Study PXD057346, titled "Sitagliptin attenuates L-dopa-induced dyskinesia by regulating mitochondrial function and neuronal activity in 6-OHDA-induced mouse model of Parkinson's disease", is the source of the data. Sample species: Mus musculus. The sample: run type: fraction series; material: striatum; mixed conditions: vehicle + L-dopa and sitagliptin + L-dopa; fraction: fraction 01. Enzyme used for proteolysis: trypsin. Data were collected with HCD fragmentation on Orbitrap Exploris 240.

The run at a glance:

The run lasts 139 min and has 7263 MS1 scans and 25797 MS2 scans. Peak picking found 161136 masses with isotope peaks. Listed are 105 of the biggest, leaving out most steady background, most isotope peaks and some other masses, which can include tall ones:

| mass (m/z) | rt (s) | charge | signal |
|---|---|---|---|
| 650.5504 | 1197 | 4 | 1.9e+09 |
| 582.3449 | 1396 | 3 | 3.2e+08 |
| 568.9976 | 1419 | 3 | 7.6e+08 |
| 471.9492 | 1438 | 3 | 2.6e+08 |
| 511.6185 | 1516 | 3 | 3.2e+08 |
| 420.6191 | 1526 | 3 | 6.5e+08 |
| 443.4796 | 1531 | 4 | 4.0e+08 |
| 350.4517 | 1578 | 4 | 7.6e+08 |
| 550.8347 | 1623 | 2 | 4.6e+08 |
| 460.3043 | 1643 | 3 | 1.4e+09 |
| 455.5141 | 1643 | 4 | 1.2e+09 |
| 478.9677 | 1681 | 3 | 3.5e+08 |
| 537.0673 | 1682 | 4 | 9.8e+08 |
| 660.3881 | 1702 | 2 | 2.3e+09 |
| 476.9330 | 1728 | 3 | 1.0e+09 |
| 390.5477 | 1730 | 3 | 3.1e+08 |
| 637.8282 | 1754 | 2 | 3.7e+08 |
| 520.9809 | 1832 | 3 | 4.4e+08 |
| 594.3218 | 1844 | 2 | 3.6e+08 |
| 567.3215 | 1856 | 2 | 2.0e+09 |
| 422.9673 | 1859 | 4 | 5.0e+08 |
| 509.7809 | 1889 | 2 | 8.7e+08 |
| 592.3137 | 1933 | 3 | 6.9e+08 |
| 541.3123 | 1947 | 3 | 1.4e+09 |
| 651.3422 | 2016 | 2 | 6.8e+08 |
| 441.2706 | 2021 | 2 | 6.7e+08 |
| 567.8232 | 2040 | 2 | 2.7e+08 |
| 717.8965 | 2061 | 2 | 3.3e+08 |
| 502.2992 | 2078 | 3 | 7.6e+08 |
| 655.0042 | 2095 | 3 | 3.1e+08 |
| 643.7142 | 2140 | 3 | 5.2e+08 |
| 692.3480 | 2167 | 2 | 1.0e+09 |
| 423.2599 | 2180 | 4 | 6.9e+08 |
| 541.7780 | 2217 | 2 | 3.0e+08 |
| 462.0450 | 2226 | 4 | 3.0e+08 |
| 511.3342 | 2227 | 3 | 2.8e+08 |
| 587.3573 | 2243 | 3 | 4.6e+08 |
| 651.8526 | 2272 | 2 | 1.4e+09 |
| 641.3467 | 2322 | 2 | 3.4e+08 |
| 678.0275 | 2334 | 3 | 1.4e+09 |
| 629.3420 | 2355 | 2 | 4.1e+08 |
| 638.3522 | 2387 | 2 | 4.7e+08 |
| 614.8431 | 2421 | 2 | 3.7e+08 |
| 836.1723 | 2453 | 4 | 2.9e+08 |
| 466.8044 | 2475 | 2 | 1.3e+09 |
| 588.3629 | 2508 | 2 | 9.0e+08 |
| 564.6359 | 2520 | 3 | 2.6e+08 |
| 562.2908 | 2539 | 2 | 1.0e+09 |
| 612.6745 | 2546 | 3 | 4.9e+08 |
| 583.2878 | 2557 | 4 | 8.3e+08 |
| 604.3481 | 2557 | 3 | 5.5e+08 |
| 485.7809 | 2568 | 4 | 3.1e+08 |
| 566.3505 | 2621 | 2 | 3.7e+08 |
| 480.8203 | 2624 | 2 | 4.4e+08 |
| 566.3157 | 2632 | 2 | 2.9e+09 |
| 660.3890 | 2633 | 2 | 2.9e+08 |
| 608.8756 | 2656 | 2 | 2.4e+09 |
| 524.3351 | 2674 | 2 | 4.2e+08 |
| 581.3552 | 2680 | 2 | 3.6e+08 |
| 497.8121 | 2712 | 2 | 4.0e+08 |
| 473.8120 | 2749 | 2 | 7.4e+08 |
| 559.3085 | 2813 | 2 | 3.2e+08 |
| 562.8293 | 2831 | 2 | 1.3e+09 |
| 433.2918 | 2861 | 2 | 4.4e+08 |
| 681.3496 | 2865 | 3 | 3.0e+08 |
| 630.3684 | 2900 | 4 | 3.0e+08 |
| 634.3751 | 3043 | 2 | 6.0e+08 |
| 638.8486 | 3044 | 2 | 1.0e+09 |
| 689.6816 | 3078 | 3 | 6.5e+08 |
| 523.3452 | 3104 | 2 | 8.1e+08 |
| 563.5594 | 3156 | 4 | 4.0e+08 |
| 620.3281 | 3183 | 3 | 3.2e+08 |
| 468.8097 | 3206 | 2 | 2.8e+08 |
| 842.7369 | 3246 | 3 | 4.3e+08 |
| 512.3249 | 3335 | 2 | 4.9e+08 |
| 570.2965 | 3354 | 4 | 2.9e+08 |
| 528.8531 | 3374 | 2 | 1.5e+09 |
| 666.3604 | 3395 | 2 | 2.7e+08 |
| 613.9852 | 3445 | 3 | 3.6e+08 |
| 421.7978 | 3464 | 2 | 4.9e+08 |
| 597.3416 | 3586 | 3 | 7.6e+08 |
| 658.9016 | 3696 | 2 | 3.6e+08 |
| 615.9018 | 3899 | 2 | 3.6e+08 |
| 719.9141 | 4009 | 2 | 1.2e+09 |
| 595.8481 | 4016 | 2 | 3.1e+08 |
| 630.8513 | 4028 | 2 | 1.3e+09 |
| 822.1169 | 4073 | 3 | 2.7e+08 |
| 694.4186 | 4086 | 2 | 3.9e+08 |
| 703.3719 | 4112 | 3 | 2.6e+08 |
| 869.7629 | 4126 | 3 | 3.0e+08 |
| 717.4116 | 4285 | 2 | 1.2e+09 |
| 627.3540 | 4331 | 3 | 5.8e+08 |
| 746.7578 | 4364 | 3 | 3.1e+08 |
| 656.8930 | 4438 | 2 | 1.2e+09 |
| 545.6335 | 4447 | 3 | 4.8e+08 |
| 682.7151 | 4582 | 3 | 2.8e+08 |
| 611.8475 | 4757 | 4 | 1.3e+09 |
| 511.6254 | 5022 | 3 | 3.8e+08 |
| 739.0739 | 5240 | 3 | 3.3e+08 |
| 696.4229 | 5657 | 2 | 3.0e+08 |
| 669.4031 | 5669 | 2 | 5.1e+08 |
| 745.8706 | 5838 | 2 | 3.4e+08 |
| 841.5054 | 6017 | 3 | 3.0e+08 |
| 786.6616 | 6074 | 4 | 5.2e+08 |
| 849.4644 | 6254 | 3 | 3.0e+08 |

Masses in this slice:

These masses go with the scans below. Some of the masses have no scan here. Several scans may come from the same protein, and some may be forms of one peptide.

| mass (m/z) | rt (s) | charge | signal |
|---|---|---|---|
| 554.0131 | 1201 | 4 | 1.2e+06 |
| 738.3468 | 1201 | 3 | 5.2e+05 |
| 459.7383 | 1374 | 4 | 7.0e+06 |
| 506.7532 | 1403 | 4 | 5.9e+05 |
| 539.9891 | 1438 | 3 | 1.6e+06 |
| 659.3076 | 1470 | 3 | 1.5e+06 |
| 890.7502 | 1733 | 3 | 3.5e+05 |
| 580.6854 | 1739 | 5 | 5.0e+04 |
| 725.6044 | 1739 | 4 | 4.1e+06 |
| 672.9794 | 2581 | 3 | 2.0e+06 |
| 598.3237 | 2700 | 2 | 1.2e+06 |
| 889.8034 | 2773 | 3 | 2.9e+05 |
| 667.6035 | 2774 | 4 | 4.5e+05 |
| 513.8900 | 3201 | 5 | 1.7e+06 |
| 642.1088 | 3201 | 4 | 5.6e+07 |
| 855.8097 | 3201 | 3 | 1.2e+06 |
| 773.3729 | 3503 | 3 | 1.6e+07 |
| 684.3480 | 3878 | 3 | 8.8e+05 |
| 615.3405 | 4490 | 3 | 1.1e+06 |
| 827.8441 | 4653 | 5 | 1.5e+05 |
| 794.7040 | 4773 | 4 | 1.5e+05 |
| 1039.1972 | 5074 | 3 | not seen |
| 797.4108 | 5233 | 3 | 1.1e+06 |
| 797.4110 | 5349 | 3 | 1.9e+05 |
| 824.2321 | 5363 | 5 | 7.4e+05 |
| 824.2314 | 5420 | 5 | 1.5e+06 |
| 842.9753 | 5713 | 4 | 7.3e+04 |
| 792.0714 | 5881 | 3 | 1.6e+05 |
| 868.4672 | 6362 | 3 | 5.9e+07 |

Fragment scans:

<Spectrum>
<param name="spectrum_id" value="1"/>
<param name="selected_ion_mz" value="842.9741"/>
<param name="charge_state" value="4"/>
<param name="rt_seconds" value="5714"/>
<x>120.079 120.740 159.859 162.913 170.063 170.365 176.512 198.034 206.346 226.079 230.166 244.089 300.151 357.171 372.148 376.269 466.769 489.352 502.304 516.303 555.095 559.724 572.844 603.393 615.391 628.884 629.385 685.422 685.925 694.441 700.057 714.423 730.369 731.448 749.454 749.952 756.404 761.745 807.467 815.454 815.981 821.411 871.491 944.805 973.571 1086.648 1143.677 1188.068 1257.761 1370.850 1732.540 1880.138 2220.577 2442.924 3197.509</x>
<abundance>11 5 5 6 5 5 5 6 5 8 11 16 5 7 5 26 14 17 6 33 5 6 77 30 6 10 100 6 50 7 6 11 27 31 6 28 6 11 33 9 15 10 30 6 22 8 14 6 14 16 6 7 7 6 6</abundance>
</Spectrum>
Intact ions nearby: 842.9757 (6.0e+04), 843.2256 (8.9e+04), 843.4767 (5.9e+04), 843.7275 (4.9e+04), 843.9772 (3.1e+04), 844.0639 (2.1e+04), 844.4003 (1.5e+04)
Assigned peaks: {"376.27": "y1", "489.35": "y2", "603.39": "y3", "731.45": "y4", "973.57": "y6", "1086.65": "y7", "1143.68": "y8", "466.77": "b4²⁺", "516.30": "b5²⁺", "572.84": "b6²⁺", "1257.76": "b7", "629.39": "b7²⁺", "1370.85": "b8", "685.93": "b8²⁺", "749.95": "b9²⁺", "807.47": "b10²⁺", "871.49": "b11²⁺", "714.42": "y4-NH3", "244.09": "int(QD)", "300.15": "int(GLE)", "357.17": "int(LQD)", "372.15": "int(QDQ)", "230.17": "tag ion"}
Ranked matches:
  [+229.1629]-K[+229.1629]SEEVLLLQDQINEQGLEIQNLK[+229.1629] (0.99)
Protein: Golgb1 protein (Golgb1, B2RWW2)

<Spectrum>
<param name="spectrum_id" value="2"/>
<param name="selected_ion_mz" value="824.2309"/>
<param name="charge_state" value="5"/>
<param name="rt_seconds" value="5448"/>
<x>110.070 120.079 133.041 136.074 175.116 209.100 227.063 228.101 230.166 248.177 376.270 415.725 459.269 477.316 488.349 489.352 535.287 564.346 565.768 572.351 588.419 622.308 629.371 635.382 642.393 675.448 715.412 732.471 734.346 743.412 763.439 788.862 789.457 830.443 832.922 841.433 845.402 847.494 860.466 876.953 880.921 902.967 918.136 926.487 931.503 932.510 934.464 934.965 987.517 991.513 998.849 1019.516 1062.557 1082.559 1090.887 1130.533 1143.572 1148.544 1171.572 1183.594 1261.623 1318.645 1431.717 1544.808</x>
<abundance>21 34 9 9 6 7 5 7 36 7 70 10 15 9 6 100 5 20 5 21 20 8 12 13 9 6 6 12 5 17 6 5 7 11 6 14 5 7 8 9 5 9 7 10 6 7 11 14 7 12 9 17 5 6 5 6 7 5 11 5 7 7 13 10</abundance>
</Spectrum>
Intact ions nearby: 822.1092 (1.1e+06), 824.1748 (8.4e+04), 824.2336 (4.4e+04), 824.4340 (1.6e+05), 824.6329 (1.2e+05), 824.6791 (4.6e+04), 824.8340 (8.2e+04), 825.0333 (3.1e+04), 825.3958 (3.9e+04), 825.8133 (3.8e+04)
Assigned peaks: {"376.27": "y1", "489.35": "y2", "588.42": "y3", "675.45": "y4", "732.47": "y5", "847.49": "y6", "459.27": "b2", "572.35": "b3", "629.37": "b4", "743.41": "b5", "830.44": "b6", "1148.54": "b9", "1261.62": "b10", "1318.65": "b11", "1431.72": "b12", "1544.81": "b13", "841.43": "b14²⁺", "876.95": "b15²⁺", "926.49": "b16²⁺", "1019.52": "b18²⁺", "918.14": "b22³⁺", "998.85": "b24³⁺", "1090.89": "b26³⁺", "1130.53": "b9-H2O", "832.92": "b14-NH3²⁺", "209.10": "int(HA)", "715.41": "int(DK[+229.1629]LE)", "110.07": "immonium H", "120.08": "immonium F", "133.04": "immonium C(cam)", "230.17": "tag ion"}
Ranked matches:
  [+229.1629]-QTIGNSC[+57.0215]GTIGLIHAVAN[+0.9840]NQDK[+229.1629]LEFEDGSVLK[+229.1629] (0.90)
  [+229.1629]-QTIGNSC[+57.0215]GTIGLIHAVANN[+0.9840]QDK[+229.1629]LEFEDGSVLK[+229.1629] (0.05)
Protein: Ubiquitin carboxyl-terminal hydrolase isozyme L1 (Uchl1, Q9R0P9)

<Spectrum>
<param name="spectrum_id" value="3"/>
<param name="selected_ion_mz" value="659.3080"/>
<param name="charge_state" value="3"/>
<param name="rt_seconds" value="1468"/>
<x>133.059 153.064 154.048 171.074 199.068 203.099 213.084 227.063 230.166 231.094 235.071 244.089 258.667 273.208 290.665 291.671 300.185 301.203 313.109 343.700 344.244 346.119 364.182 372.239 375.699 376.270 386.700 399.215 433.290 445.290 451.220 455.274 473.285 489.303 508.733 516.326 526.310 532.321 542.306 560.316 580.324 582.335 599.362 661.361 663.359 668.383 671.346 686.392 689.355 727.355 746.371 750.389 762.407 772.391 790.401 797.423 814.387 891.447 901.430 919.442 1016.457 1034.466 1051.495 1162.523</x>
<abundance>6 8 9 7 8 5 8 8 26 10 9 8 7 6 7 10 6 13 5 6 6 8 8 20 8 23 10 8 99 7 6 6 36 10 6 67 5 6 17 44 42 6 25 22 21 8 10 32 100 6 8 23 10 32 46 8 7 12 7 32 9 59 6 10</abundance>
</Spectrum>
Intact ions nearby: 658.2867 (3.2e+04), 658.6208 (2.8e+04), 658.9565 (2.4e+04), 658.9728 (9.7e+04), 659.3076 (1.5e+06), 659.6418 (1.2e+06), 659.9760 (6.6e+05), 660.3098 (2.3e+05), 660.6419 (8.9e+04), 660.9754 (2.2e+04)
Assigned peaks: {"376.27": "y1", "433.29": "y2", "580.32": "y3", "290.67": "y3²⁺", "727.36": "y4", "364.18": "y4²⁺", "814.39": "y5", "301.20": "b1", "372.24": "b2", "473.29": "b3", "560.32": "b4", "689.36": "b5", "790.40": "b6", "919.44": "b7", "1034.47": "b8", "1162.52": "b9", "516.33": "y3-CH4SO", "258.67": "y3-CH4SO²⁺", "663.36": "y4-CH4SO", "750.39": "y5-CH4SO", "455.27": "b3-H2O", "542.31": "b4-H2O", "671.35": "b5-H2O", "772.39": "b6-H2O", "901.43": "b7-H2O", "1016.46": "b8-H2O", "273.21": "a1", "344.24": "a2", "445.29": "a3", "532.32": "a4", "661.36": "a5", "762.41": "a6", "891.45": "a7", "203.10": "int(ET-CO)", "213.08": "int(ET-H2O)", "231.09": "int(ET)", "235.07": "int(SM[+15.9949])", "244.09": "int(DQ)", "346.12": "int(TED)", "230.17": "tag ion"}
Ranked matches:
  [+229.1629]-AATSETEDQSM[+15.9949]M[+15.9949]GK[+229.1629] (0.99)
Protein: Potassium voltage-gated channel subfamily KQT member 3 (Kcnq3, Q8K3F6)

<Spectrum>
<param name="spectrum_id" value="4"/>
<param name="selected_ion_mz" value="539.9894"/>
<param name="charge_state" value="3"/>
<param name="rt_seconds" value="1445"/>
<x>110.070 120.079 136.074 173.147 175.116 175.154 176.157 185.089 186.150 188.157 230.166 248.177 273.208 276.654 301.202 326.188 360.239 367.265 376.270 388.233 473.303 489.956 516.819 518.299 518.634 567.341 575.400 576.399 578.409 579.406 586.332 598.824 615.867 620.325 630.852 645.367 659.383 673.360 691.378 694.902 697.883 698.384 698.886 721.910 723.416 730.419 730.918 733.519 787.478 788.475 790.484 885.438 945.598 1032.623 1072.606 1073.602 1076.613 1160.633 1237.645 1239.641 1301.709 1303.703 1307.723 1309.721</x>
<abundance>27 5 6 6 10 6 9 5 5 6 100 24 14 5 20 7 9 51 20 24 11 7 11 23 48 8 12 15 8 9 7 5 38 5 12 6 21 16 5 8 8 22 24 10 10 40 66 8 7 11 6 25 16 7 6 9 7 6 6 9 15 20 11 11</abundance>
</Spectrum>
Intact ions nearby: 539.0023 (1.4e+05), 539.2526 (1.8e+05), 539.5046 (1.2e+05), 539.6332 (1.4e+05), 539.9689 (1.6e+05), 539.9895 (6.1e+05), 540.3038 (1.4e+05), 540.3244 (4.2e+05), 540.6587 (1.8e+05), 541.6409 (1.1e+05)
Assigned peaks: {"376.27": "y1", "733.52": "y2", "367.27": "y2²⁺", "945.60": "y4", "473.30": "y4²⁺", "1032.62": "y5", "516.82": "y5²⁺", "567.34": "y6²⁺", "615.87": "y7²⁺", "659.38": "y8²⁺", "301.20": "b1", "388.23": "b2", "586.33": "b4", "673.36": "b5", "885.44": "b7", "273.21": "a1", "360.24": "a2", "645.37": "a5", "230.17": "tag ion"}
Ranked matches:
  [+229.1629]-ASPTSPDK[+229.1629]K[+229.1629] (0.99)
Protein: Guanine nucleotide exchange factor DBS (Mcf2l, E9PXE2)

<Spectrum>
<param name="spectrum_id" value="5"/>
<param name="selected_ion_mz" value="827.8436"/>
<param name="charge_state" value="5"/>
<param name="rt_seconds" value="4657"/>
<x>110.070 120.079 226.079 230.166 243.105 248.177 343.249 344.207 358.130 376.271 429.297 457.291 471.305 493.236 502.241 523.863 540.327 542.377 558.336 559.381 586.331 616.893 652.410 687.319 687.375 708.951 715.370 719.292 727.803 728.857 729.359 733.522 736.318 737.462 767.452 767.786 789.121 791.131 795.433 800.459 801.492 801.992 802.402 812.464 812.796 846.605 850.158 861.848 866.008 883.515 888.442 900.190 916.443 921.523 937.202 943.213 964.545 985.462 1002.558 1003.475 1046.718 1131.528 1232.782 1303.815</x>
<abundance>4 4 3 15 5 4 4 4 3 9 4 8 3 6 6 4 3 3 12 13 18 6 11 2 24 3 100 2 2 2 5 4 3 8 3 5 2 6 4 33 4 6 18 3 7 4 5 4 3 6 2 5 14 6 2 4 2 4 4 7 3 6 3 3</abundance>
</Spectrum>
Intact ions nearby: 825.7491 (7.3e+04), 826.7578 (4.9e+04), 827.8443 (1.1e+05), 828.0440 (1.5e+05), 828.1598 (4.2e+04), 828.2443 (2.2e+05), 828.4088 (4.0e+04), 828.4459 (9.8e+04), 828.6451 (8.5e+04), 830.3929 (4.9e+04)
Assigned peaks: {"376.27": "y1", "733.52": "y2", "846.61": "y3", "1046.72": "y5", "523.86": "y5²⁺", "559.38": "y6²⁺", "1232.78": "y7", "616.89": "y7²⁺", "1303.82": "y8", "652.41": "y8²⁺", "708.95": "y9²⁺", "737.46": "y10²⁺", "801.49": "y11²⁺", "866.01": "y12²⁺", "812.46": "y16³⁺", "850.16": "y17³⁺", "921.52": "y19³⁺", "344.21": "b1", "457.29": "b2", "558.34": "b3", "687.38": "b4", "802.40": "b5", "916.44": "b6", "1003.48": "b7", "1131.53": "b8", "540.33": "b3-H2O", "985.46": "b7-H2O", "429.30": "a2", "243.11": "int(QN)", "358.13": "int(NQD)", "542.38": "int(IAK[+229.1629])", "230.17": "tag ion", "801.99": "y11²⁺ 13C", "812.80": "y16³⁺ 13C"}
Ranked matches:
  [+229.1629]-NLTEDNSQNQDVIAK[+229.1629]M[+15.9949]EEQGLADASLLK[+229.1629]K[+229.1629] (0.99)
Protein: Ataxin-10 (Atxn10, P28658)

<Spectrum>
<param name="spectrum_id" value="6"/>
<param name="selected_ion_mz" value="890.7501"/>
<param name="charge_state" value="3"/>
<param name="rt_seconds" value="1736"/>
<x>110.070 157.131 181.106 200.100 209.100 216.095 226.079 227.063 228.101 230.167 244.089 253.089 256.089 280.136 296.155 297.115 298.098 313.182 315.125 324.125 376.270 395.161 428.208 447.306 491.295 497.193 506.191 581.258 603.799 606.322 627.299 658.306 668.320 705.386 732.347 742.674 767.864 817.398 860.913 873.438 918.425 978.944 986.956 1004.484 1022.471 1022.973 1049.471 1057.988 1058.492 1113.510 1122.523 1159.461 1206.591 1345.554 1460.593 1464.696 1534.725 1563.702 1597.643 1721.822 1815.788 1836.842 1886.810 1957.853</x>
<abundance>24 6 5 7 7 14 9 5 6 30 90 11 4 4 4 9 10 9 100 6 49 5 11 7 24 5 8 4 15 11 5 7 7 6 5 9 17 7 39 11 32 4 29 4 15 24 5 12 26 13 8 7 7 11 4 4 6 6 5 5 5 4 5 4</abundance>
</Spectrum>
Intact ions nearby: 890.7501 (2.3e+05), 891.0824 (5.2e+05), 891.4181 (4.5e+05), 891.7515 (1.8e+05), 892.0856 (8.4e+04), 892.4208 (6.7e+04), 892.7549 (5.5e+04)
Assigned peaks: {"376.27": "y1", "491.30": "y2", "606.32": "y3", "705.39": "y4", "1206.59": "y8", "603.80": "y8²⁺", "732.35": "y10²⁺", "1534.73": "y11", "767.86": "y11²⁺", "817.40": "y12²⁺", "860.91": "y13²⁺", "918.43": "y14²⁺", "986.96": "y15²⁺", "1022.47": "y16²⁺", "1057.99": "y17²⁺", "244.09": "b2", "315.13": "b3", "428.21": "b4", "627.30": "b6", "1004.48": "y6-NH3", "1049.47": "y17-NH3²⁺", "1113.51": "y18-NH3²⁺", "226.08": "b2-H2O", "227.06": "b2-NH3", "297.12": "b3-H2O", "298.10": "b3-NH3", "216.10": "a2", "181.11": "int(AH-CO)", "200.10": "int(QA)", "209.10": "int(AH)", "253.09": "int(HD)", "280.14": "int(AAH)", "313.18": "int(AIQ)", "324.13": "int(AHD)", "395.16": "int(AAHD)", "110.07": "immonium H", "230.17": "tag ion", "1022.97": "y16²⁺ 13C", "1058.49": "y17²⁺ 13C"}
Ranked matches:
  NEAIQAAHDSVAQEGQC[+57.0215]RVDDK[+229.1629] (0.99)
Protein: Ubiquitin carboxyl-terminal hydrolase isozyme L1 (Uchl1, Q9R0P9)

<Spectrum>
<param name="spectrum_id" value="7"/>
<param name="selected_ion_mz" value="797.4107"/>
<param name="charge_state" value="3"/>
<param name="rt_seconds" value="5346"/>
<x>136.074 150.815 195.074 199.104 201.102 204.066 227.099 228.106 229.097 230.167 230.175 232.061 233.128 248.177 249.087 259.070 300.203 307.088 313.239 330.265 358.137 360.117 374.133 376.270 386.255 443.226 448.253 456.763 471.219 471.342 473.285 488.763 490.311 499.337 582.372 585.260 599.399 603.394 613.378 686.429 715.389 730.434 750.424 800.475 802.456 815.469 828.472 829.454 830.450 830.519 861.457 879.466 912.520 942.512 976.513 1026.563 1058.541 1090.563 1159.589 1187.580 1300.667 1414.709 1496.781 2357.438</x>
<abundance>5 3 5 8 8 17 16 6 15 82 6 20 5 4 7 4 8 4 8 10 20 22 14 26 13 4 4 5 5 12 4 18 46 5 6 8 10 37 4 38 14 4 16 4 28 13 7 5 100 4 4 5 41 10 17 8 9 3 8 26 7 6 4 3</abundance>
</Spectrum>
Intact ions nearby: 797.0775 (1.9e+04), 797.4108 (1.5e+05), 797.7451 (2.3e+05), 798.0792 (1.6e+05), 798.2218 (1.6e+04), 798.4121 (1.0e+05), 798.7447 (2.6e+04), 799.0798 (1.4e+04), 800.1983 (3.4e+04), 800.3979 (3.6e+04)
Assigned peaks: {"376.27": "y1", "490.31": "y2", "603.39": "y3", "750.42": "y4", "879.47": "y5", "976.51": "y6", "488.76": "y6²⁺", "1090.56": "y7", "830.45": "b4", "1058.54": "b6", "1187.58": "b7", "1300.67": "b8", "1414.71": "b9", "473.29": "y2-NH3", "686.43": "y4-CH4SO", "815.47": "y5-CH4SO", "861.46": "y5-H2O", "912.52": "y6-CH4SO", "456.76": "y6-CH4SO²⁺", "1026.56": "y7-CH4SO", "1496.78": "y11-CH4SO", "802.46": "a4", "1159.59": "a7", "358.14": "int(PME)", "374.13": "int(PEM[+15.9949])", "471.22": "int(PMEI)", "585.26": "int(PMEIN)", "230.17": "tag ion"}
Ranked matches:
  [+229.1629]-MQLK[+100.0160]PMEINPEM[+15.9949]LNK[+229.1629] (0.90)
Protein: Ubiquitin carboxyl-terminal hydrolase isozyme L1 (Uchl1, Q9R0P9)

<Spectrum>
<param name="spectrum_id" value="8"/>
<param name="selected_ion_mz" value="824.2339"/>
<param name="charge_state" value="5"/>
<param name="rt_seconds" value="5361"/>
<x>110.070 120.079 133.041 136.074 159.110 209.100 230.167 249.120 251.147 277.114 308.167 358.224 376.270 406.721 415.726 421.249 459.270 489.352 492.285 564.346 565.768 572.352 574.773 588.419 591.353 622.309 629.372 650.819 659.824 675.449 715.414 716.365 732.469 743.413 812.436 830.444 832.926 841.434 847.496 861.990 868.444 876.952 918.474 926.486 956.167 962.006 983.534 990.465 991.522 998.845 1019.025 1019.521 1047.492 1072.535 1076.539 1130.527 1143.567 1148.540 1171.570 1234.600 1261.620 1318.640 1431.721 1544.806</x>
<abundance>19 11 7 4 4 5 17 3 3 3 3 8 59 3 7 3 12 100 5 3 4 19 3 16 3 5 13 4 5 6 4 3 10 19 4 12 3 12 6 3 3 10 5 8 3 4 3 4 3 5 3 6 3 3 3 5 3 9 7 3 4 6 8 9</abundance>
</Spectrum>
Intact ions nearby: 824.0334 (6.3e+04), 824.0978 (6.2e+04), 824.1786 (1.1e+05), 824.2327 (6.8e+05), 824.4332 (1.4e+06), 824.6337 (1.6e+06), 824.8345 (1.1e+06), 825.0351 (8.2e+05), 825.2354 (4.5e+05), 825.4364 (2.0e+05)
Assigned peaks: {"376.27": "y1", "489.35": "y2", "588.42": "y3", "675.45": "y4", "732.47": "y5", "847.50": "y6", "861.99": "y11²⁺", "983.53": "y13²⁺", "358.22": "b1", "459.27": "b2", "572.35": "b3", "629.37": "b4", "743.41": "b5", "830.44": "b6", "990.47": "b7", "1047.49": "b8", "1148.54": "b9", "1261.62": "b10", "1318.64": "b11", "1431.72": "b12", "1544.81": "b13", "841.43": "b14²⁺", "876.95": "b15²⁺", "926.49": "b16²⁺", "962.01": "b17²⁺", "1019.03": "b18²⁺", "1076.54": "b19²⁺", "998.85": "b24³⁺", "812.44": "b6-H2O", "1130.53": "b9-H2O", "832.93": "b14-NH3²⁺", "868.44": "b15-NH3²⁺", "715.41": "a5", "209.10": "int(HA)", "249.12": "int(EF-CO)", "251.15": "int(IH)", "277.11": "int(EF)", "308.17": "int(HAV)", "421.25": "int(GLIH)", "716.37": "int(N[+0.9840]QDK[+229.1629])", "110.07": "immonium H", "120.08": "immonium F", "133.04": "immonium C(cam)", "230.17": "tag ion", "1019.52": "b18²⁺ 13C"}
Ranked matches:
  [+229.1629]-QTIGNSC[+57.0215]GTIGLIHAVANN[+0.9840]QDK[+229.1629]LEFEDGSVLK[+229.1629] (0.50)
  [+229.1629]-QTIGNSC[+57.0215]GTIGLIHAVANNQDK[+229.1629]LEFEDGSVLK[+229.1629] at M+1 (0.30)
  [+229.1629]-QTIGNSC[+57.0215]GTIGLIHAVAN[+0.9840]NQDK[+229.1629]LEFEDGSVLK[+229.1629] (0.20)
Protein: Ubiquitin carboxyl-terminal hydrolase isozyme L1 (Uchl1, Q9R0P9)

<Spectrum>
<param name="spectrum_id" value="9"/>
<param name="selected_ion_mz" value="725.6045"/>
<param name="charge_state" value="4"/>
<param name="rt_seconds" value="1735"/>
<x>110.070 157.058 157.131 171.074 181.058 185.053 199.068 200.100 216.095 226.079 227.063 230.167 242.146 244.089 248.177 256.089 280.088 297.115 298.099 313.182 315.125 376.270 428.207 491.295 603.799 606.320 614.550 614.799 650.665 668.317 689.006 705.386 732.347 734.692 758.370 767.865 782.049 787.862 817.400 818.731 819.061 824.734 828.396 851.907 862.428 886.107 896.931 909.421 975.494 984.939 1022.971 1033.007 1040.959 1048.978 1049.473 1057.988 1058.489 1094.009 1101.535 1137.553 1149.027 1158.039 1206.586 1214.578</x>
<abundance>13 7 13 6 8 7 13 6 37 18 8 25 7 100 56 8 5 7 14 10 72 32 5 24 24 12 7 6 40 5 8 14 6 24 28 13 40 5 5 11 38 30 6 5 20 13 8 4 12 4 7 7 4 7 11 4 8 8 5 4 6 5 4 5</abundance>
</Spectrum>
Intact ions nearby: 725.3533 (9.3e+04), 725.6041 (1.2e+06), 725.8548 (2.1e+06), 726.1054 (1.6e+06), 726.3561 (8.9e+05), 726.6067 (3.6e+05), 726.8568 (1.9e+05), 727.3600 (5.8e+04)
Relative to scan 6, this peptide measures about 229.16 Da heavier. Recurring here: scan 6's y3, y4, y8, y8²⁺, y10²⁺, y11²⁺, y12²⁺ and y17²⁺.
Assigned peaks: {"376.27": "y1", "491.30": "y2", "606.32": "y3", "705.39": "y4", "1206.59": "y8", "603.80": "y8²⁺", "668.32": "y9²⁺", "732.35": "y10²⁺", "767.87": "y11²⁺", "817.40": "y12²⁺", "1057.99": "y17²⁺", "851.91": "y13-H2O²⁺", "909.42": "y14-H2O²⁺", "1048.98": "y17-H2O²⁺", "1049.47": "y17-NH3²⁺", "110.07": "immonium H", "230.17": "tag ion", "1058.49": "y17²⁺ 13C"}
Ranked matches:
  [+229.1629]-NEAIQAAHDSVAQEGQC[+57.0215]RVDDK[+229.1629] (0.90)
Protein: Ubiquitin carboxyl-terminal hydrolase isozyme L1 (Uchl1, Q9R0P9)

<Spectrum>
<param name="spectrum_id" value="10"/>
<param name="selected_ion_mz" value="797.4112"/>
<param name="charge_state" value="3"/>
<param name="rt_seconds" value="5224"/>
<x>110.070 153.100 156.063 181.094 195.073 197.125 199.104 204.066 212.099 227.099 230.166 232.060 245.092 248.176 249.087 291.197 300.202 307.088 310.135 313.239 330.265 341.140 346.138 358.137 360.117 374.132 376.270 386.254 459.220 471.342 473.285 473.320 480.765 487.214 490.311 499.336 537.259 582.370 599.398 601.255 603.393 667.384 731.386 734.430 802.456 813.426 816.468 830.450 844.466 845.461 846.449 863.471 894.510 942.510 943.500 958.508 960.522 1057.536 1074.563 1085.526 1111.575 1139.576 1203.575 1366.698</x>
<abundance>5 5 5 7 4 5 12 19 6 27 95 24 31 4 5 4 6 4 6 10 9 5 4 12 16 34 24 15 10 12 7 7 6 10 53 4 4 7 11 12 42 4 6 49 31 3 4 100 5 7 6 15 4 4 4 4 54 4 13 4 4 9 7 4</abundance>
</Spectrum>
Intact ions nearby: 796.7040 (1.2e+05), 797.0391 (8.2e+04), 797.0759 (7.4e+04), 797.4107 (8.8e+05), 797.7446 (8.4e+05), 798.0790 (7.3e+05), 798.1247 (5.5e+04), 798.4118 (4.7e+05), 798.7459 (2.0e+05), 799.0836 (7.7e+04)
The same precursor as scan 7, but 2 min earlier. A modification may sit on another residue here, which would move the fragments between the two sites. The peaks in common include scan 7's b4, y1, y2 and y3.
Assigned peaks: {"376.27": "y1", "490.31": "y2", "603.39": "y3", "734.43": "y4", "863.47": "y5", "960.52": "y6", "480.77": "y6²⁺", "1074.56": "y7", "830.45": "b4", "1203.58": "b7", "473.29": "y2-NH3", "845.46": "y5-H2O", "846.45": "y5-NH3", "942.51": "y6-H2O", "943.50": "y6-NH3", "1057.54": "y7-NH3", "813.43": "b4-NH3", "1139.58": "b7-CH4SO", "1366.70": "b9-CH4SO", "802.46": "a4", "199.10": "int(PE-CO)", "212.10": "int(NP)", "227.10": "int(PE)", "245.09": "int(PM[+15.9949])", "341.14": "int(NPE)", "358.14": "int(PEM)", "374.13": "int(PM[+15.9949]E)", "487.21": "int(PM[+15.9949]EI)", "601.26": "int(PM[+15.9949]EIN)", "230.17": "tag ion"}
Ranked matches:
  [+229.1629]-MQLK[+100.0160]PM[+15.9949]EINPEMLNK[+229.1629] (0.85)
Protein: Ubiquitin carboxyl-terminal hydrolase isozyme L1 (Uchl1, Q9R0P9)

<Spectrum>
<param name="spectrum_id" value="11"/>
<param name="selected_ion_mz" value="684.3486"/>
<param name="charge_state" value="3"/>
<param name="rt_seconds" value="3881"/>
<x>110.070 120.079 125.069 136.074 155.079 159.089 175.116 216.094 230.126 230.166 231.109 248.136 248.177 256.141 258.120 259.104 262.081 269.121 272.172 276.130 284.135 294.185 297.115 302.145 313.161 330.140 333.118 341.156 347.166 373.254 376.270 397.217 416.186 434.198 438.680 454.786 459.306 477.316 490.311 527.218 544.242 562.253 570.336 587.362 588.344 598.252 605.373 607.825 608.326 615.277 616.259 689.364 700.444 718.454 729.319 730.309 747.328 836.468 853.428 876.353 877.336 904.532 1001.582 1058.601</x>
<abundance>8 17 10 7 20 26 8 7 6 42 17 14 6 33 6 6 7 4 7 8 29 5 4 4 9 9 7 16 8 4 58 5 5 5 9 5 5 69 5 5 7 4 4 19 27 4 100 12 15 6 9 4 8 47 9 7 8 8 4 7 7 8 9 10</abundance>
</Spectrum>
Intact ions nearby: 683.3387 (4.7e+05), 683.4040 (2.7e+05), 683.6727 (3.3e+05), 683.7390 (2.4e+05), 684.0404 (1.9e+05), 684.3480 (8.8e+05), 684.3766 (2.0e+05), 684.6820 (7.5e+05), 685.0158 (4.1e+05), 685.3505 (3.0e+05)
Assigned peaks: {"376.27": "y1", "477.32": "y2", "605.37": "y3", "718.45": "y4", "904.53": "y5", "1001.58": "y6", "1058.60": "y7", "276.13": "b2", "347.17": "b3", "434.20": "b4", "562.25": "b5", "747.33": "b7", "459.31": "y2-H2O", "587.36": "y3-H2O", "588.34": "y3-NH3", "294.19": "y3-H2O²⁺", "700.44": "y4-H2O", "570.34": "y8-H2O²⁺", "258.12": "b2-H2O", "259.10": "b2-NH3", "330.14": "b3-NH3", "416.19": "b4-H2O", "544.24": "b5-H2O", "615.28": "b6-H2O", "616.26": "b6-NH3", "729.32": "b7-H2O", "730.31": "b7-NH3", "876.35": "b8-H2O", "877.34": "b8-NH3", "248.14": "a2", "155.08": "int(GP)", "216.09": "int(SQ)", "256.14": "int(PW-CO)", "262.08": "int(NM[+15.9949])", "284.14": "int(PW)", "333.12": "int(ANM[+15.9949])", "341.16": "int(GPW)", "397.22": "int(PWI)", "120.08": "immonium F", "159.09": "immonium W", "230.17": "tag ion"}
Ranked matches:
  QFASQANM[+15.9949]VGPWIQTK[+229.1629] (0.99)
Protein: Alpha-actinin-4 (Actn4, P57780)

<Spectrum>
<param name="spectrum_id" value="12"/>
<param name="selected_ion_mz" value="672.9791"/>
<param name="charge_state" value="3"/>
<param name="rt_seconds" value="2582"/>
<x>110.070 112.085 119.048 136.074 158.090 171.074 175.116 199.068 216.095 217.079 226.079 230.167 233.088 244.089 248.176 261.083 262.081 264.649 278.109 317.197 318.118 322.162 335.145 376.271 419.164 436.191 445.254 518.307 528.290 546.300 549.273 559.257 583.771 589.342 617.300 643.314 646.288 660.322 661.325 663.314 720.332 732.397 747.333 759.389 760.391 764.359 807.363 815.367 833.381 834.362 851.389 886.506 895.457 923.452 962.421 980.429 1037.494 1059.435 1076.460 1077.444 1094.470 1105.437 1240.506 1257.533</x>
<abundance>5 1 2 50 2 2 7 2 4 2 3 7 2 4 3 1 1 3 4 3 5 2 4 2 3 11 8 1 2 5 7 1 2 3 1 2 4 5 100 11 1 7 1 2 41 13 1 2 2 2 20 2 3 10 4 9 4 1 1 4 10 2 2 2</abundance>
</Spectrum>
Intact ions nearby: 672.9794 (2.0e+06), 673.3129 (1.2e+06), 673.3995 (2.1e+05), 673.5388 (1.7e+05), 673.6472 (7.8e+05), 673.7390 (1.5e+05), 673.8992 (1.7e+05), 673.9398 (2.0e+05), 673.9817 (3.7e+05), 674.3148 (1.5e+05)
Assigned peaks: {"175.12": "y1", "335.15": "y2", "436.19": "y3", "549.27": "y4", "663.31": "y5", "764.36": "y6", "851.39": "y7", "980.43": "y8", "1094.47": "y9", "1257.53": "y10", "317.20": "b1", "445.25": "b2", "546.30": "b3", "661.33": "b4", "760.39": "b5", "923.45": "b6", "1037.49": "b7", "158.09": "y1-NH3", "318.12": "y2-NH3", "419.16": "y3-NH3", "646.29": "y5-NH3", "747.33": "y6-NH3", "833.38": "y7-H2O", "834.36": "y7-NH3", "962.42": "y8-H2O", "1076.46": "y9-H2O", "1077.44": "y9-NH3", "1240.51": "y10-NH3", "528.29": "b3-H2O", "643.31": "b4-H2O", "518.31": "a3", "732.40": "a5", "895.46": "a6", "199.07": "int(TD-H2O)", "216.10": "int(TN)", "217.08": "int(TD)", "226.08": "int(NE-H2O)", "244.09": "int(NE)", "262.08": "int(TC[+57.0215])", "278.11": "int(YN)", "112.09": "immonium R-NH3", "136.07": "immonium Y", "230.17": "tag ion"}
Ranked matches:
  [+229.1629]-SQTDVYNESTNLTC[+57.0215]R (0.99)
Protein: Spastin (Spast, Q9QYY8)

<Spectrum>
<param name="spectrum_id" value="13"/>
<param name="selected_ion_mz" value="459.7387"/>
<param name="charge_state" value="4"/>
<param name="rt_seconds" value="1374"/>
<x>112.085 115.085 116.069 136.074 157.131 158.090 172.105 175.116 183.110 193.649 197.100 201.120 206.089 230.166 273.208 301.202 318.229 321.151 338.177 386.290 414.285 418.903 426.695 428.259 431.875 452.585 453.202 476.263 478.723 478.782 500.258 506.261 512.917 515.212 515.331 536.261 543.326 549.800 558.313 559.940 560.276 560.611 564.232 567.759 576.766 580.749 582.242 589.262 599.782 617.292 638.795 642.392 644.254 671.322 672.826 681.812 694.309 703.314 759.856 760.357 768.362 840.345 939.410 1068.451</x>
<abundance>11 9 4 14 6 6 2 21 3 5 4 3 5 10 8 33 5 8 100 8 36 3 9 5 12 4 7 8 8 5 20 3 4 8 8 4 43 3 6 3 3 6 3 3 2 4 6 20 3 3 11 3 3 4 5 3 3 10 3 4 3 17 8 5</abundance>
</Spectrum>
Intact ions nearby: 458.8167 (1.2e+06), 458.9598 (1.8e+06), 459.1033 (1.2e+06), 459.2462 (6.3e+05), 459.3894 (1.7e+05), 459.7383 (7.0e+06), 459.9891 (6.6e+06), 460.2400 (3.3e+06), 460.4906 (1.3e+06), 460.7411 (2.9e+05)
Assigned peaks: {"175.12": "y1", "338.18": "y2", "453.20": "y3", "582.24": "y4", "426.70": "y6²⁺", "431.88": "y10³⁺", "301.20": "b1", "414.29": "b2", "543.33": "b3", "642.39": "b4", "428.26": "b6²⁺", "549.80": "b8²⁺", "418.90": "b9³⁺", "500.26": "b11³⁺", "158.09": "y1-NH3", "321.15": "y2-NH3", "564.23": "y4-H2O", "589.26": "y9-NH3²⁺", "638.80": "y10-NH3²⁺", "703.31": "y11-NH3²⁺", "759.86": "y12-NH3²⁺", "273.21": "a1", "386.29": "a2", "515.33": "a3", "515.21": "int(NRED)", "112.09": "immonium R-NH3", "136.07": "immonium Y", "230.17": "tag ion", "760.36": "y12-NH3²⁺ 13C"}
Ranked matches:
  [+229.1629]-AIEVGRENREDYR (0.99)
Protein: Stress-induced-phosphoprotein 1 (Stip1, Q60864)

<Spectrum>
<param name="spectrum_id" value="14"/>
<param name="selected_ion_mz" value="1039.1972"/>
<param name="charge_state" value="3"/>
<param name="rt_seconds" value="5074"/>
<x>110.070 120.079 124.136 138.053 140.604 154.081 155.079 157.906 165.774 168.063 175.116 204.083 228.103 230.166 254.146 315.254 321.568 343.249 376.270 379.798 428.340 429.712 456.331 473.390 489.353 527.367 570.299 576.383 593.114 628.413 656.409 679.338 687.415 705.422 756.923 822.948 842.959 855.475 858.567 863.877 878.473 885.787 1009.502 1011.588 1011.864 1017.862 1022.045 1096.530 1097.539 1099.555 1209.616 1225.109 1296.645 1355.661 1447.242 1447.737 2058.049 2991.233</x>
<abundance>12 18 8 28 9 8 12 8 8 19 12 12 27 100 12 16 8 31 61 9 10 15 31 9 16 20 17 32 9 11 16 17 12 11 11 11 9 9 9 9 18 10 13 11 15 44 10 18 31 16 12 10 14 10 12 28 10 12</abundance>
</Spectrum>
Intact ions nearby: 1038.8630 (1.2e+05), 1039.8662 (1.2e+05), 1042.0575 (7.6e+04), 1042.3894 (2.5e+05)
Assigned peaks: {"376.27": "y1", "489.35": "y2", "576.38": "y3", "705.42": "y4", "1009.50": "y7", "1096.53": "y8", "1209.62": "y9", "1296.65": "y10", "343.25": "b1", "456.33": "b2", "527.37": "b3", "656.41": "b4", "687.42": "y4-H2O", "315.25": "a1", "428.34": "a2", "628.41": "a4", "120.08": "immonium F", "230.17": "tag ion", "1097.54": "y8 13C"}
Ranked matches:
  [+229.1629]-LIAEM[+15.9949]DRFLLENQSLSGSC[+57.0215]ESLK[+229.1629] at M+1 (0.85)
  [+229.1629]-LIAEM[+15.9949]DRFLLEN[+0.9840]QSLSGSC[+57.0215]ESLK[+229.1629] (0.10)
Protein: Golgb1 protein (Golgb1, B2RWW2)

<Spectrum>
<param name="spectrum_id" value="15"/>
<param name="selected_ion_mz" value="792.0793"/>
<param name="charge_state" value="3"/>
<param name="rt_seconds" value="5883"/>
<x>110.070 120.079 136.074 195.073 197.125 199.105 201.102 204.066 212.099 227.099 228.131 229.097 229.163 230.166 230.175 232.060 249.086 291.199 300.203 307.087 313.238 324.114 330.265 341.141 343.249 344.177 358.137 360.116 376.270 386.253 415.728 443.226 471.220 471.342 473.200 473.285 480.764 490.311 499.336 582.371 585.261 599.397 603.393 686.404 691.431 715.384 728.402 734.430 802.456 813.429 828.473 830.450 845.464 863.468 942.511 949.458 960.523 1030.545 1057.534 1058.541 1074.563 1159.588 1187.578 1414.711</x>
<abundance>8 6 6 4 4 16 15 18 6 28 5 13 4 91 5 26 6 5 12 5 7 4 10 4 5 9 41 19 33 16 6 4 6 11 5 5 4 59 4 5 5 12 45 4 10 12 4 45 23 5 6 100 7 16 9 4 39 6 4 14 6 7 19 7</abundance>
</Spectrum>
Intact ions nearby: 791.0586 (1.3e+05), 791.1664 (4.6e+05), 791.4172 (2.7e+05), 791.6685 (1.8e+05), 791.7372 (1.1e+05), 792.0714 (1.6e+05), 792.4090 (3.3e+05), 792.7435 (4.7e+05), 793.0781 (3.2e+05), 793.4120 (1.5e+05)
Compared with scan 7, the neutral mass is about 15.99 Da lighter. Shared peaks include that scan's b4, b6, b7, b9, y1, y2 and y3. Moved by the same mass, divided by the ion's charge: scan 7's y4 to 734.43, y5 to 863.47, y6 to 960.52, y6²⁺ to 480.76, y7 to 1074.56.
Assigned peaks: {"376.27": "y1", "490.31": "y2", "603.39": "y3", "734.43": "y4", "863.47": "y5", "960.52": "y6", "480.76": "y6²⁺", "1074.56": "y7", "830.45": "b4", "415.73": "b4²⁺", "1058.54": "b6", "1187.58": "b7", "1414.71": "b9", "473.29": "y2-NH3", "845.46": "y5-H2O", "942.51": "y6-H2O", "1057.53": "y7-NH3", "813.43": "b4-NH3", "802.46": "a4", "1030.55": "a6", "1159.59": "a7", "199.11": "int(PE-CO)", "201.10": "int(PM-CO)", "212.10": "int(NP)", "227.10": "int(PE)", "228.13": "int(IN)", "229.10": "int(PM)", "341.14": "int(NPE)", "358.14": "int(PME)", "471.22": "int(PMEI)", "585.26": "int(PMEIN)", "230.17": "tag ion"}
Ranked matches:
  [+229.1629]-MQLK[+100.0160]PMEINPEMLNK[+229.1629] (0.90)
Protein: Ubiquitin carboxyl-terminal hydrolase isozyme L1 (Uchl1, Q9R0P9)

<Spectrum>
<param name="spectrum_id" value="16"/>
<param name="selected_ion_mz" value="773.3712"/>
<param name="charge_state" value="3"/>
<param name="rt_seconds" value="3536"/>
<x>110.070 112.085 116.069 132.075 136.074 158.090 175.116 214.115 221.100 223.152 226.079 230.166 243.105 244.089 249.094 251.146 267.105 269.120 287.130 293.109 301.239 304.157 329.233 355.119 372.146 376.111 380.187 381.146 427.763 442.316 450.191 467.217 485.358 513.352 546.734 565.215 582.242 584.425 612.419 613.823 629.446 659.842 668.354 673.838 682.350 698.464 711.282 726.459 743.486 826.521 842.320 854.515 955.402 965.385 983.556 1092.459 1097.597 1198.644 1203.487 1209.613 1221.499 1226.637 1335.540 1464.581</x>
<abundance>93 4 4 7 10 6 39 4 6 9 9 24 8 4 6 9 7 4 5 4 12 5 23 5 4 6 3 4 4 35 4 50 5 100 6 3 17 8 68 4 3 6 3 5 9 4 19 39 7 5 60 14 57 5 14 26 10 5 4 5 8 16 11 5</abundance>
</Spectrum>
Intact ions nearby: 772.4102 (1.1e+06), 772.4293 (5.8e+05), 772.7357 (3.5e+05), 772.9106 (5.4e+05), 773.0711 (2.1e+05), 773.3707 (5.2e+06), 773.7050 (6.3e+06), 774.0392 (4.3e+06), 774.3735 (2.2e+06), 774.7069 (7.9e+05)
Assigned peaks: {"175.12": "y1", "304.16": "y2", "467.22": "y3", "582.24": "y4", "711.28": "y5", "842.32": "y6", "955.40": "y7", "1092.46": "y8", "546.73": "y8²⁺", "1221.50": "y9", "1335.54": "y10", "1464.58": "y11", "329.23": "b1", "442.32": "b2", "513.35": "b3", "612.42": "b4", "726.46": "b5", "854.52": "b6", "983.56": "b7", "1097.60": "b8", "1226.64": "b9", "682.35": "b10²⁺", "158.09": "y1-NH3", "287.13": "y2-NH3", "450.19": "y3-NH3", "565.22": "y4-NH3", "1203.49": "y9-H2O", "1209.61": "b9-NH3", "673.84": "b10-NH3²⁺", "301.24": "a1", "485.36": "a3", "584.43": "a4", "698.46": "a5", "826.52": "a6", "1198.64": "a9", "214.12": "int(VN)", "223.15": "int(HL-CO)", "226.08": "int(EN-H2O)", "243.11": "int(NQ)", "244.09": "int(EN)", "249.09": "int(EH-H2O)", "251.15": "int(HL)", "267.11": "int(EH)", "293.11": "int(YE)", "372.15": "int(NQE)", "376.11": "int(MED)", "380.19": "int(EHL)", "381.15": "int(NEH)", "110.07": "immonium H", "112.09": "immonium R-NH3", "136.07": "immonium Y", "230.17": "tag ion"}
Ranked matches:
  [+229.1629]-VLAVNQENEHLMEDYER (0.99)
Protein: Alpha-actinin-4 (Actn4, P57780)

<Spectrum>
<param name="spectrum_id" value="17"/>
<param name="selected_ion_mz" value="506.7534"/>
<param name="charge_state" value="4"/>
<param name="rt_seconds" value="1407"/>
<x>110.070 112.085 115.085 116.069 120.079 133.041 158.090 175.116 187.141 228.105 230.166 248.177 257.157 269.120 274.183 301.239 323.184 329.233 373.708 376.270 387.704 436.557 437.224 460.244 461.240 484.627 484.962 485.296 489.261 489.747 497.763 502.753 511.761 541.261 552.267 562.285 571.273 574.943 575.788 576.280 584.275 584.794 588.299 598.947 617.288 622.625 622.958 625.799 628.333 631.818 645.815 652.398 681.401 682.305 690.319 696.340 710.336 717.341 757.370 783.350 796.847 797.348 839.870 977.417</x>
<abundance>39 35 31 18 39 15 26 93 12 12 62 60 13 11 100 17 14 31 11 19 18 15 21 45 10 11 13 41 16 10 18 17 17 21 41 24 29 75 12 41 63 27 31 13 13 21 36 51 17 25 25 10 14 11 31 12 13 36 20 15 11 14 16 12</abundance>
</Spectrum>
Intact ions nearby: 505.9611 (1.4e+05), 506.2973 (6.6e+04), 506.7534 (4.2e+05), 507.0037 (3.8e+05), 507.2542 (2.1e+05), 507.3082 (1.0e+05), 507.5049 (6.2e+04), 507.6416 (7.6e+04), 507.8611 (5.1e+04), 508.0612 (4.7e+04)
Assigned peaks: {"175.12": "y1", "274.18": "y2", "460.24": "y4", "588.30": "y5", "717.34": "y6", "437.22": "y7²⁺", "552.27": "y9²⁺", "625.80": "y10²⁺", "690.32": "y11²⁺", "329.23": "b1", "489.26": "b2", "323.18": "b3²⁺", "387.70": "b4²⁺", "461.24": "b5²⁺", "511.76": "b6²⁺", "576.28": "b7²⁺", "436.56": "b8³⁺", "541.26": "b11³⁺", "584.28": "b12³⁺", "158.09": "y1-NH3", "257.16": "y2-NH3", "571.27": "y5-NH3", "617.29": "y10-NH3²⁺", "839.87": "y13-NH3²⁺", "628.33": "b3-NH3", "757.37": "b4-NH3", "502.75": "b6-H2O²⁺", "645.82": "b8-NH3²⁺", "710.34": "b9-NH3²⁺", "301.24": "a1", "112.09": "immonium R-NH3", "120.08": "immonium F", "133.04": "immonium C(cam)", "230.17": "tag ion"}
Ranked matches:
  [+229.1629]-VC[+57.0215]REFTEREQGEVR (0.99)
Protein: Ubiquitin carboxyl-terminal hydrolase isozyme L1 (Uchl1, Q9R0P9)

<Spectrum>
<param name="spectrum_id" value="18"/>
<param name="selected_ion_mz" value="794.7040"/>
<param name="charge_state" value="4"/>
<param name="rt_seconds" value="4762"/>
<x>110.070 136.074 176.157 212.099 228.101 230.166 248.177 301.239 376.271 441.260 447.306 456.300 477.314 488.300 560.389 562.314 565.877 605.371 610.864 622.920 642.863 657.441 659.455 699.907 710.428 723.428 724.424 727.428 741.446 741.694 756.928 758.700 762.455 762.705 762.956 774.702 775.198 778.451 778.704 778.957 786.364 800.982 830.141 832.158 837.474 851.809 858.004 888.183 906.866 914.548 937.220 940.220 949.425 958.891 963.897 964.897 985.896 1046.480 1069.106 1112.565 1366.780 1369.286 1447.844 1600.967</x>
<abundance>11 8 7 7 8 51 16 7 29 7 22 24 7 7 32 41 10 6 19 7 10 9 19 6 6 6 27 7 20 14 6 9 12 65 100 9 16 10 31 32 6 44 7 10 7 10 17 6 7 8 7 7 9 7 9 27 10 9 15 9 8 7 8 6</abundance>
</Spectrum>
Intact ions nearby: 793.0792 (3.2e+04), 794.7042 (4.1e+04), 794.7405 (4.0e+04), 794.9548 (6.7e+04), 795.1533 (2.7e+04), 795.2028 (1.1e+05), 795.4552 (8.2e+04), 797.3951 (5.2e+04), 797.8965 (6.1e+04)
Assigned peaks: {"376.27": "y1", "447.31": "y2", "560.39": "y3", "659.46": "y4", "565.88": "y6²⁺", "1600.97": "y10", "800.98": "y10²⁺", "858.00": "y11²⁺", "914.55": "y12²⁺", "488.30": "b4²⁺", "441.26": "b2-CH4SO", "778.70": "parent-CH4SO⁴⁺", "230.17": "tag ion", "778.96": "parent-CH4SO⁴⁺ 13C"}
Ranked matches:
  [+229.1629]-M[+15.9949]QLK[+229.1629]PM[+15.9949]EINPEMLNK[+229.1629]VLAK[+229.1629] (0.99)
Protein: Ubiquitin carboxyl-terminal hydrolase isozyme L1 (Uchl1, Q9R0P9)

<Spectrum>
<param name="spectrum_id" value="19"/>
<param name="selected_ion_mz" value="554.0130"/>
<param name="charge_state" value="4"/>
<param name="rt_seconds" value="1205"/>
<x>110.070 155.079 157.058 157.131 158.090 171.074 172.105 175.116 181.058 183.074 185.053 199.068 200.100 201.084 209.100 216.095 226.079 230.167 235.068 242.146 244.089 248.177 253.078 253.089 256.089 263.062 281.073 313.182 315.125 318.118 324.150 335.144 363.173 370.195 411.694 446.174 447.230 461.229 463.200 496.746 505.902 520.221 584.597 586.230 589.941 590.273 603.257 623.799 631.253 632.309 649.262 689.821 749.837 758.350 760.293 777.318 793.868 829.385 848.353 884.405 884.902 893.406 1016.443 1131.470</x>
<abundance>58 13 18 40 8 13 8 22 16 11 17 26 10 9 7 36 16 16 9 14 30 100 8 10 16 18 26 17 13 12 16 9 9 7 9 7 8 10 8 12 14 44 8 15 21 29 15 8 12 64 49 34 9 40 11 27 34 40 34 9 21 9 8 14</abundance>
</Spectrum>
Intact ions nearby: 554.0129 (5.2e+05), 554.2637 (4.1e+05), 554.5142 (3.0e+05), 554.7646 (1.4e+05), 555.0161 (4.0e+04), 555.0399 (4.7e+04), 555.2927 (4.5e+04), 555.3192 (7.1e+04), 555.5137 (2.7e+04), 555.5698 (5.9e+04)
Assigned peaks: {"175.12": "y1", "335.14": "y2", "463.20": "y3", "520.22": "y4", "649.26": "y5", "777.32": "y6", "848.35": "y7", "158.09": "y1-NH3", "318.12": "y2-NH3", "446.17": "y3-NH3", "631.25": "y5-H2O", "760.29": "y6-NH3", "1016.44": "y9-H2O", "1131.47": "y10-H2O", "313.18": "int(AIQ)", "315.13": "int(QEG)", "110.07": "immonium H", "230.17": "tag ion"}
Ranked matches:
  [+229.1629]-NEAIQAAHDSVAQEGQC[+57.0215]R (0.90)
Protein: Ubiquitin carboxyl-terminal hydrolase isozyme L1 (Uchl1, Q9R0P9)

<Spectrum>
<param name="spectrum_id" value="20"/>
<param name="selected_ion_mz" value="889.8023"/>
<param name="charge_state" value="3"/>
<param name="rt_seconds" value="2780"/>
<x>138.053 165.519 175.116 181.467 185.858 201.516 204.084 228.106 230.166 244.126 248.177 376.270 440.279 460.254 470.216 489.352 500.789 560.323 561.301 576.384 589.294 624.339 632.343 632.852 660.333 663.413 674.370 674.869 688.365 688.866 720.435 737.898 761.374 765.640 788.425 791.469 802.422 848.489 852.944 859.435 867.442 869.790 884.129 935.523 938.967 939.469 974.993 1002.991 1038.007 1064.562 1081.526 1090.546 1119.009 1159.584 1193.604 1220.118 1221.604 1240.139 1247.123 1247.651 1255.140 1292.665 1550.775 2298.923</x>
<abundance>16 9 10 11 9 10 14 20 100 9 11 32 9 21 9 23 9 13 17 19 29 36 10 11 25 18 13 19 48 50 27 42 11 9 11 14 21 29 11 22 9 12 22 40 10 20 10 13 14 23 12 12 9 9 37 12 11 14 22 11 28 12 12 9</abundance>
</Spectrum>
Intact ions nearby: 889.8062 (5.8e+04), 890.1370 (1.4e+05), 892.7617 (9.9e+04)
Assigned peaks: {"376.27": "y1", "489.35": "y2", "576.38": "y3", "663.41": "y4", "720.44": "y5", "791.47": "y6", "848.49": "y7", "935.52": "y8", "1064.56": "y9", "1193.60": "y10", "1292.67": "y11", "460.25": "b2", "589.29": "b3", "660.33": "b4", "761.37": "b5", "624.34": "b7²⁺", "688.37": "b8²⁺", "737.90": "b9²⁺", "802.42": "b10²⁺", "938.97": "b13²⁺", "1002.99": "b15²⁺", "1038.01": "b16-NH3²⁺", "561.30": "a3", "884.13": "parent-NH3³⁺", "230.17": "tag ion", "688.87": "b8²⁺ 13C", "939.47": "b13²⁺ 13C"}
Ranked matches:
  [+229.1629]-TEEATK[+229.1629]EQVEESGAGSSLK[+229.1629] (0.99)
Protein: Golgb1 protein (Golgb1, B2RWW2)

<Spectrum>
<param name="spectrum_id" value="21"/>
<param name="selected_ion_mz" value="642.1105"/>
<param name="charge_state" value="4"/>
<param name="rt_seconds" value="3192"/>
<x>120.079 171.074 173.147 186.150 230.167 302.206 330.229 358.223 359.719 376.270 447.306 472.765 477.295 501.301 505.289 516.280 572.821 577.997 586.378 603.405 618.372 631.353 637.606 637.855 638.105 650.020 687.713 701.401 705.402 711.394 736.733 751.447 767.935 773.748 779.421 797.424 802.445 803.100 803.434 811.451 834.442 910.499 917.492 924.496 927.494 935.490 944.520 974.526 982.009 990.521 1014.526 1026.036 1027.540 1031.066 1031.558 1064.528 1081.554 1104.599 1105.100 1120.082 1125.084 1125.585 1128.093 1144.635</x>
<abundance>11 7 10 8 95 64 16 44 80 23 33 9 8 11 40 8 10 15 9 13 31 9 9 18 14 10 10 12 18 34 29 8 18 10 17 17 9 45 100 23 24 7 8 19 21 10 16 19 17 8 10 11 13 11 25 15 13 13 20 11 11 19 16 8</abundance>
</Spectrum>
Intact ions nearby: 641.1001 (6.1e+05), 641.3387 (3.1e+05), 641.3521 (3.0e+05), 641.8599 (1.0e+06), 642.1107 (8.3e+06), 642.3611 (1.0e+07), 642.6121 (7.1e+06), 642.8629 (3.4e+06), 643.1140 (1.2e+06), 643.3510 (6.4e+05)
Assigned peaks: {"376.27": "y1", "447.31": "y2", "603.41": "y3", "302.21": "y3²⁺", "359.72": "y4²⁺", "944.52": "y6", "472.77": "y6²⁺", "1031.56": "y7", "516.28": "y7²⁺", "1144.64": "y8", "572.82": "y8²⁺", "751.45": "y9²⁺", "501.30": "y9³⁺", "578.00": "y11³⁺", "974.53": "y13²⁺", "650.02": "y13³⁺", "1031.07": "y14²⁺", "687.71": "y14³⁺", "1104.60": "y15²⁺", "736.73": "y15³⁺", "358.22": "b1", "505.29": "b2", "618.37": "b3", "705.40": "b4", "834.44": "b5", "935.49": "b6", "1064.53": "b7", "711.39": "b8²⁺", "767.94": "b9²⁺", "811.45": "b10²⁺", "924.50": "b12²⁺", "982.01": "b13²⁺", "586.38": "y3-NH3", "701.40": "y4-NH3", "927.49": "y6-NH3", "1014.53": "y7-NH3", "802.45": "b10-H2O²⁺", "330.23": "a1", "477.30": "a2", "637.61": "parent-H2O⁴⁺", "637.86": "parent-NH3⁴⁺", "120.08": "immonium F", "230.17": "tag ion", "638.11": "parent-NH3⁴⁺ 13C", "1105.10": "y15²⁺ 13C"}
Ranked matches:
  [+229.1629]-QFLSETEK[+229.1629]LSPEDRAK[+229.1629] (0.99)
Protein: Ubiquitin carboxyl-terminal hydrolase isozyme L1 (Uchl1, Q9R0P9)

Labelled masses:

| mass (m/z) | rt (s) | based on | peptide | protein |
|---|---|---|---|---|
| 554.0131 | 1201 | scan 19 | [+229.1629]-NEAIQAAHDSVAQEGQC[+57.0215]R | Uchl1 |
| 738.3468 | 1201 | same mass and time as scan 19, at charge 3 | [+229.1629]-NEAIQAAHDSVAQEGQC[+57.0215]R | Uchl1 |
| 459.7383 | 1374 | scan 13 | [+229.1629]-AIEVGRENREDYR | Stip1 |
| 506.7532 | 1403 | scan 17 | [+229.1629]-VC[+57.0215]REFTEREQGEVR | Uchl1 |
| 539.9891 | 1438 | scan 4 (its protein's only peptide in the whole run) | [+229.1629]-ASPTSPDK[+229.1629]K[+229.1629] | Mcf2l (rests on one peptide) |
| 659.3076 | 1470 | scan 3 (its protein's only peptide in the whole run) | [+229.1629]-AATSETEDQSM[+15.9949]M[+15.9949]GK[+229.1629] | Kcnq3 (rests on one peptide) |
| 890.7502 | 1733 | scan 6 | NEAIQAAHDSVAQEGQC[+57.0215]RVDDK[+229.1629] | Uchl1 |
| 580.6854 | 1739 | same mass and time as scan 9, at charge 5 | [+229.1629]-NEAIQAAHDSVAQEGQC[+57.0215]RVDDK[+229.1629] | Uchl1 |
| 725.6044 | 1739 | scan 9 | [+229.1629]-NEAIQAAHDSVAQEGQC[+57.0215]RVDDK[+229.1629] | Uchl1 |
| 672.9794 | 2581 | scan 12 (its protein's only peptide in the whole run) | [+229.1629]-SQTDVYNESTNLTC[+57.0215]R | Spast (rests on one peptide) |
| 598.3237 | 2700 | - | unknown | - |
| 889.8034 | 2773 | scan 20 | [+229.1629]-TEEATK[+229.1629]EQVEESGAGSSLK[+229.1629] | Golgb1 |
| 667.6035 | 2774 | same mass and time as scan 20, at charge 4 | [+229.1629]-TEEATK[+229.1629]EQVEESGAGSSLK[+229.1629] | Golgb1 |
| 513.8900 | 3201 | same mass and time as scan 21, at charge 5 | [+229.1629]-QFLSETEK[+229.1629]LSPEDRAK[+229.1629] | Uchl1 |
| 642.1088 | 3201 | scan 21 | [+229.1629]-QFLSETEK[+229.1629]LSPEDRAK[+229.1629] | Uchl1 |
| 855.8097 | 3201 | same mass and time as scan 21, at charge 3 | [+229.1629]-QFLSETEK[+229.1629]LSPEDRAK[+229.1629] | Uchl1 |
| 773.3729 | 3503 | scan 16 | [+229.1629]-VLAVNQENEHLMEDYER | Actn4 |
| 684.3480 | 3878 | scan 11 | QFASQANM[+15.9949]VGPWIQTK[+229.1629] | Actn4 |
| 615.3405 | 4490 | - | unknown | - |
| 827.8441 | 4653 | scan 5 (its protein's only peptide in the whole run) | [+229.1629]-NLTEDNSQNQDVIAK[+229.1629]M[+15.9949]EEQGLADASLLK[+229.1629]K[+229.1629] | Atxn10 (rests on one peptide) |
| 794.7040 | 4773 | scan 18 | [+229.1629]-M[+15.9949]QLK[+229.1629]PM[+15.9949]EINPEMLNK[+229.1629]VLAK[+229.1629] | Uchl1 |
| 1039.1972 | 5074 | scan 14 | [+229.1629]-LIAEM[+15.9949]DRFLLENQSLSGSC[+57.0215]ESLK[+229.1629] at M+1 | Golgb1 |
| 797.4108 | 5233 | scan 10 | [+229.1629]-MQLK[+100.0160]PM[+15.9949]EINPEMLNK[+229.1629] | Uchl1 |
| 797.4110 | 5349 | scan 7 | [+229.1629]-MQLK[+100.0160]PMEINPEM[+15.9949]LNK[+229.1629] | Uchl1 |
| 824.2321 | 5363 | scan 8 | [+229.1629]-QTIGNSC[+57.0215]GTIGLIHAVANN[+0.9840]QDK[+229.1629]LEFEDGSVLK[+229.1629] (modification uncertain) | Uchl1 |
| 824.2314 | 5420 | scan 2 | [+229.1629]-QTIGNSC[+57.0215]GTIGLIHAVAN[+0.9840]NQDK[+229.1629]LEFEDGSVLK[+229.1629] (site uncertain) | Uchl1 |
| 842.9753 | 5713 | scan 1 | [+229.1629]-K[+229.1629]SEEVLLLQDQINEQGLEIQNLK[+229.1629] | Golgb1 |
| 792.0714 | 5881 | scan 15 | [+229.1629]-MQLK[+100.0160]PMEINPEMLNK[+229.1629] | Uchl1 |
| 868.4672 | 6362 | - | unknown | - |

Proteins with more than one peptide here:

- Scans 1, 14 and 20: 3 peptides of Golgb1 protein (Golgb1, B2RWW2). These scans cover residues 942-960, 1324-1346 and 1540-1562 of its 3238 residues.
- Scans 2, 6, 7, 8, 9, 10, 15, 17, 18, 19 and 21: 7 peptides of Ubiquitin carboxyl-terminal hydrolase isozyme L1 (Uchl1, Q9R0P9). These scans cover residues 1-19, 84-131, 136-157 and 200-213 of its 223 residues.
- Scans 11 and 16: 2 peptides of Alpha-actinin-4 (Actn4, P57780). These scans cover residues 285-301 and 654-669 of its 912 residues.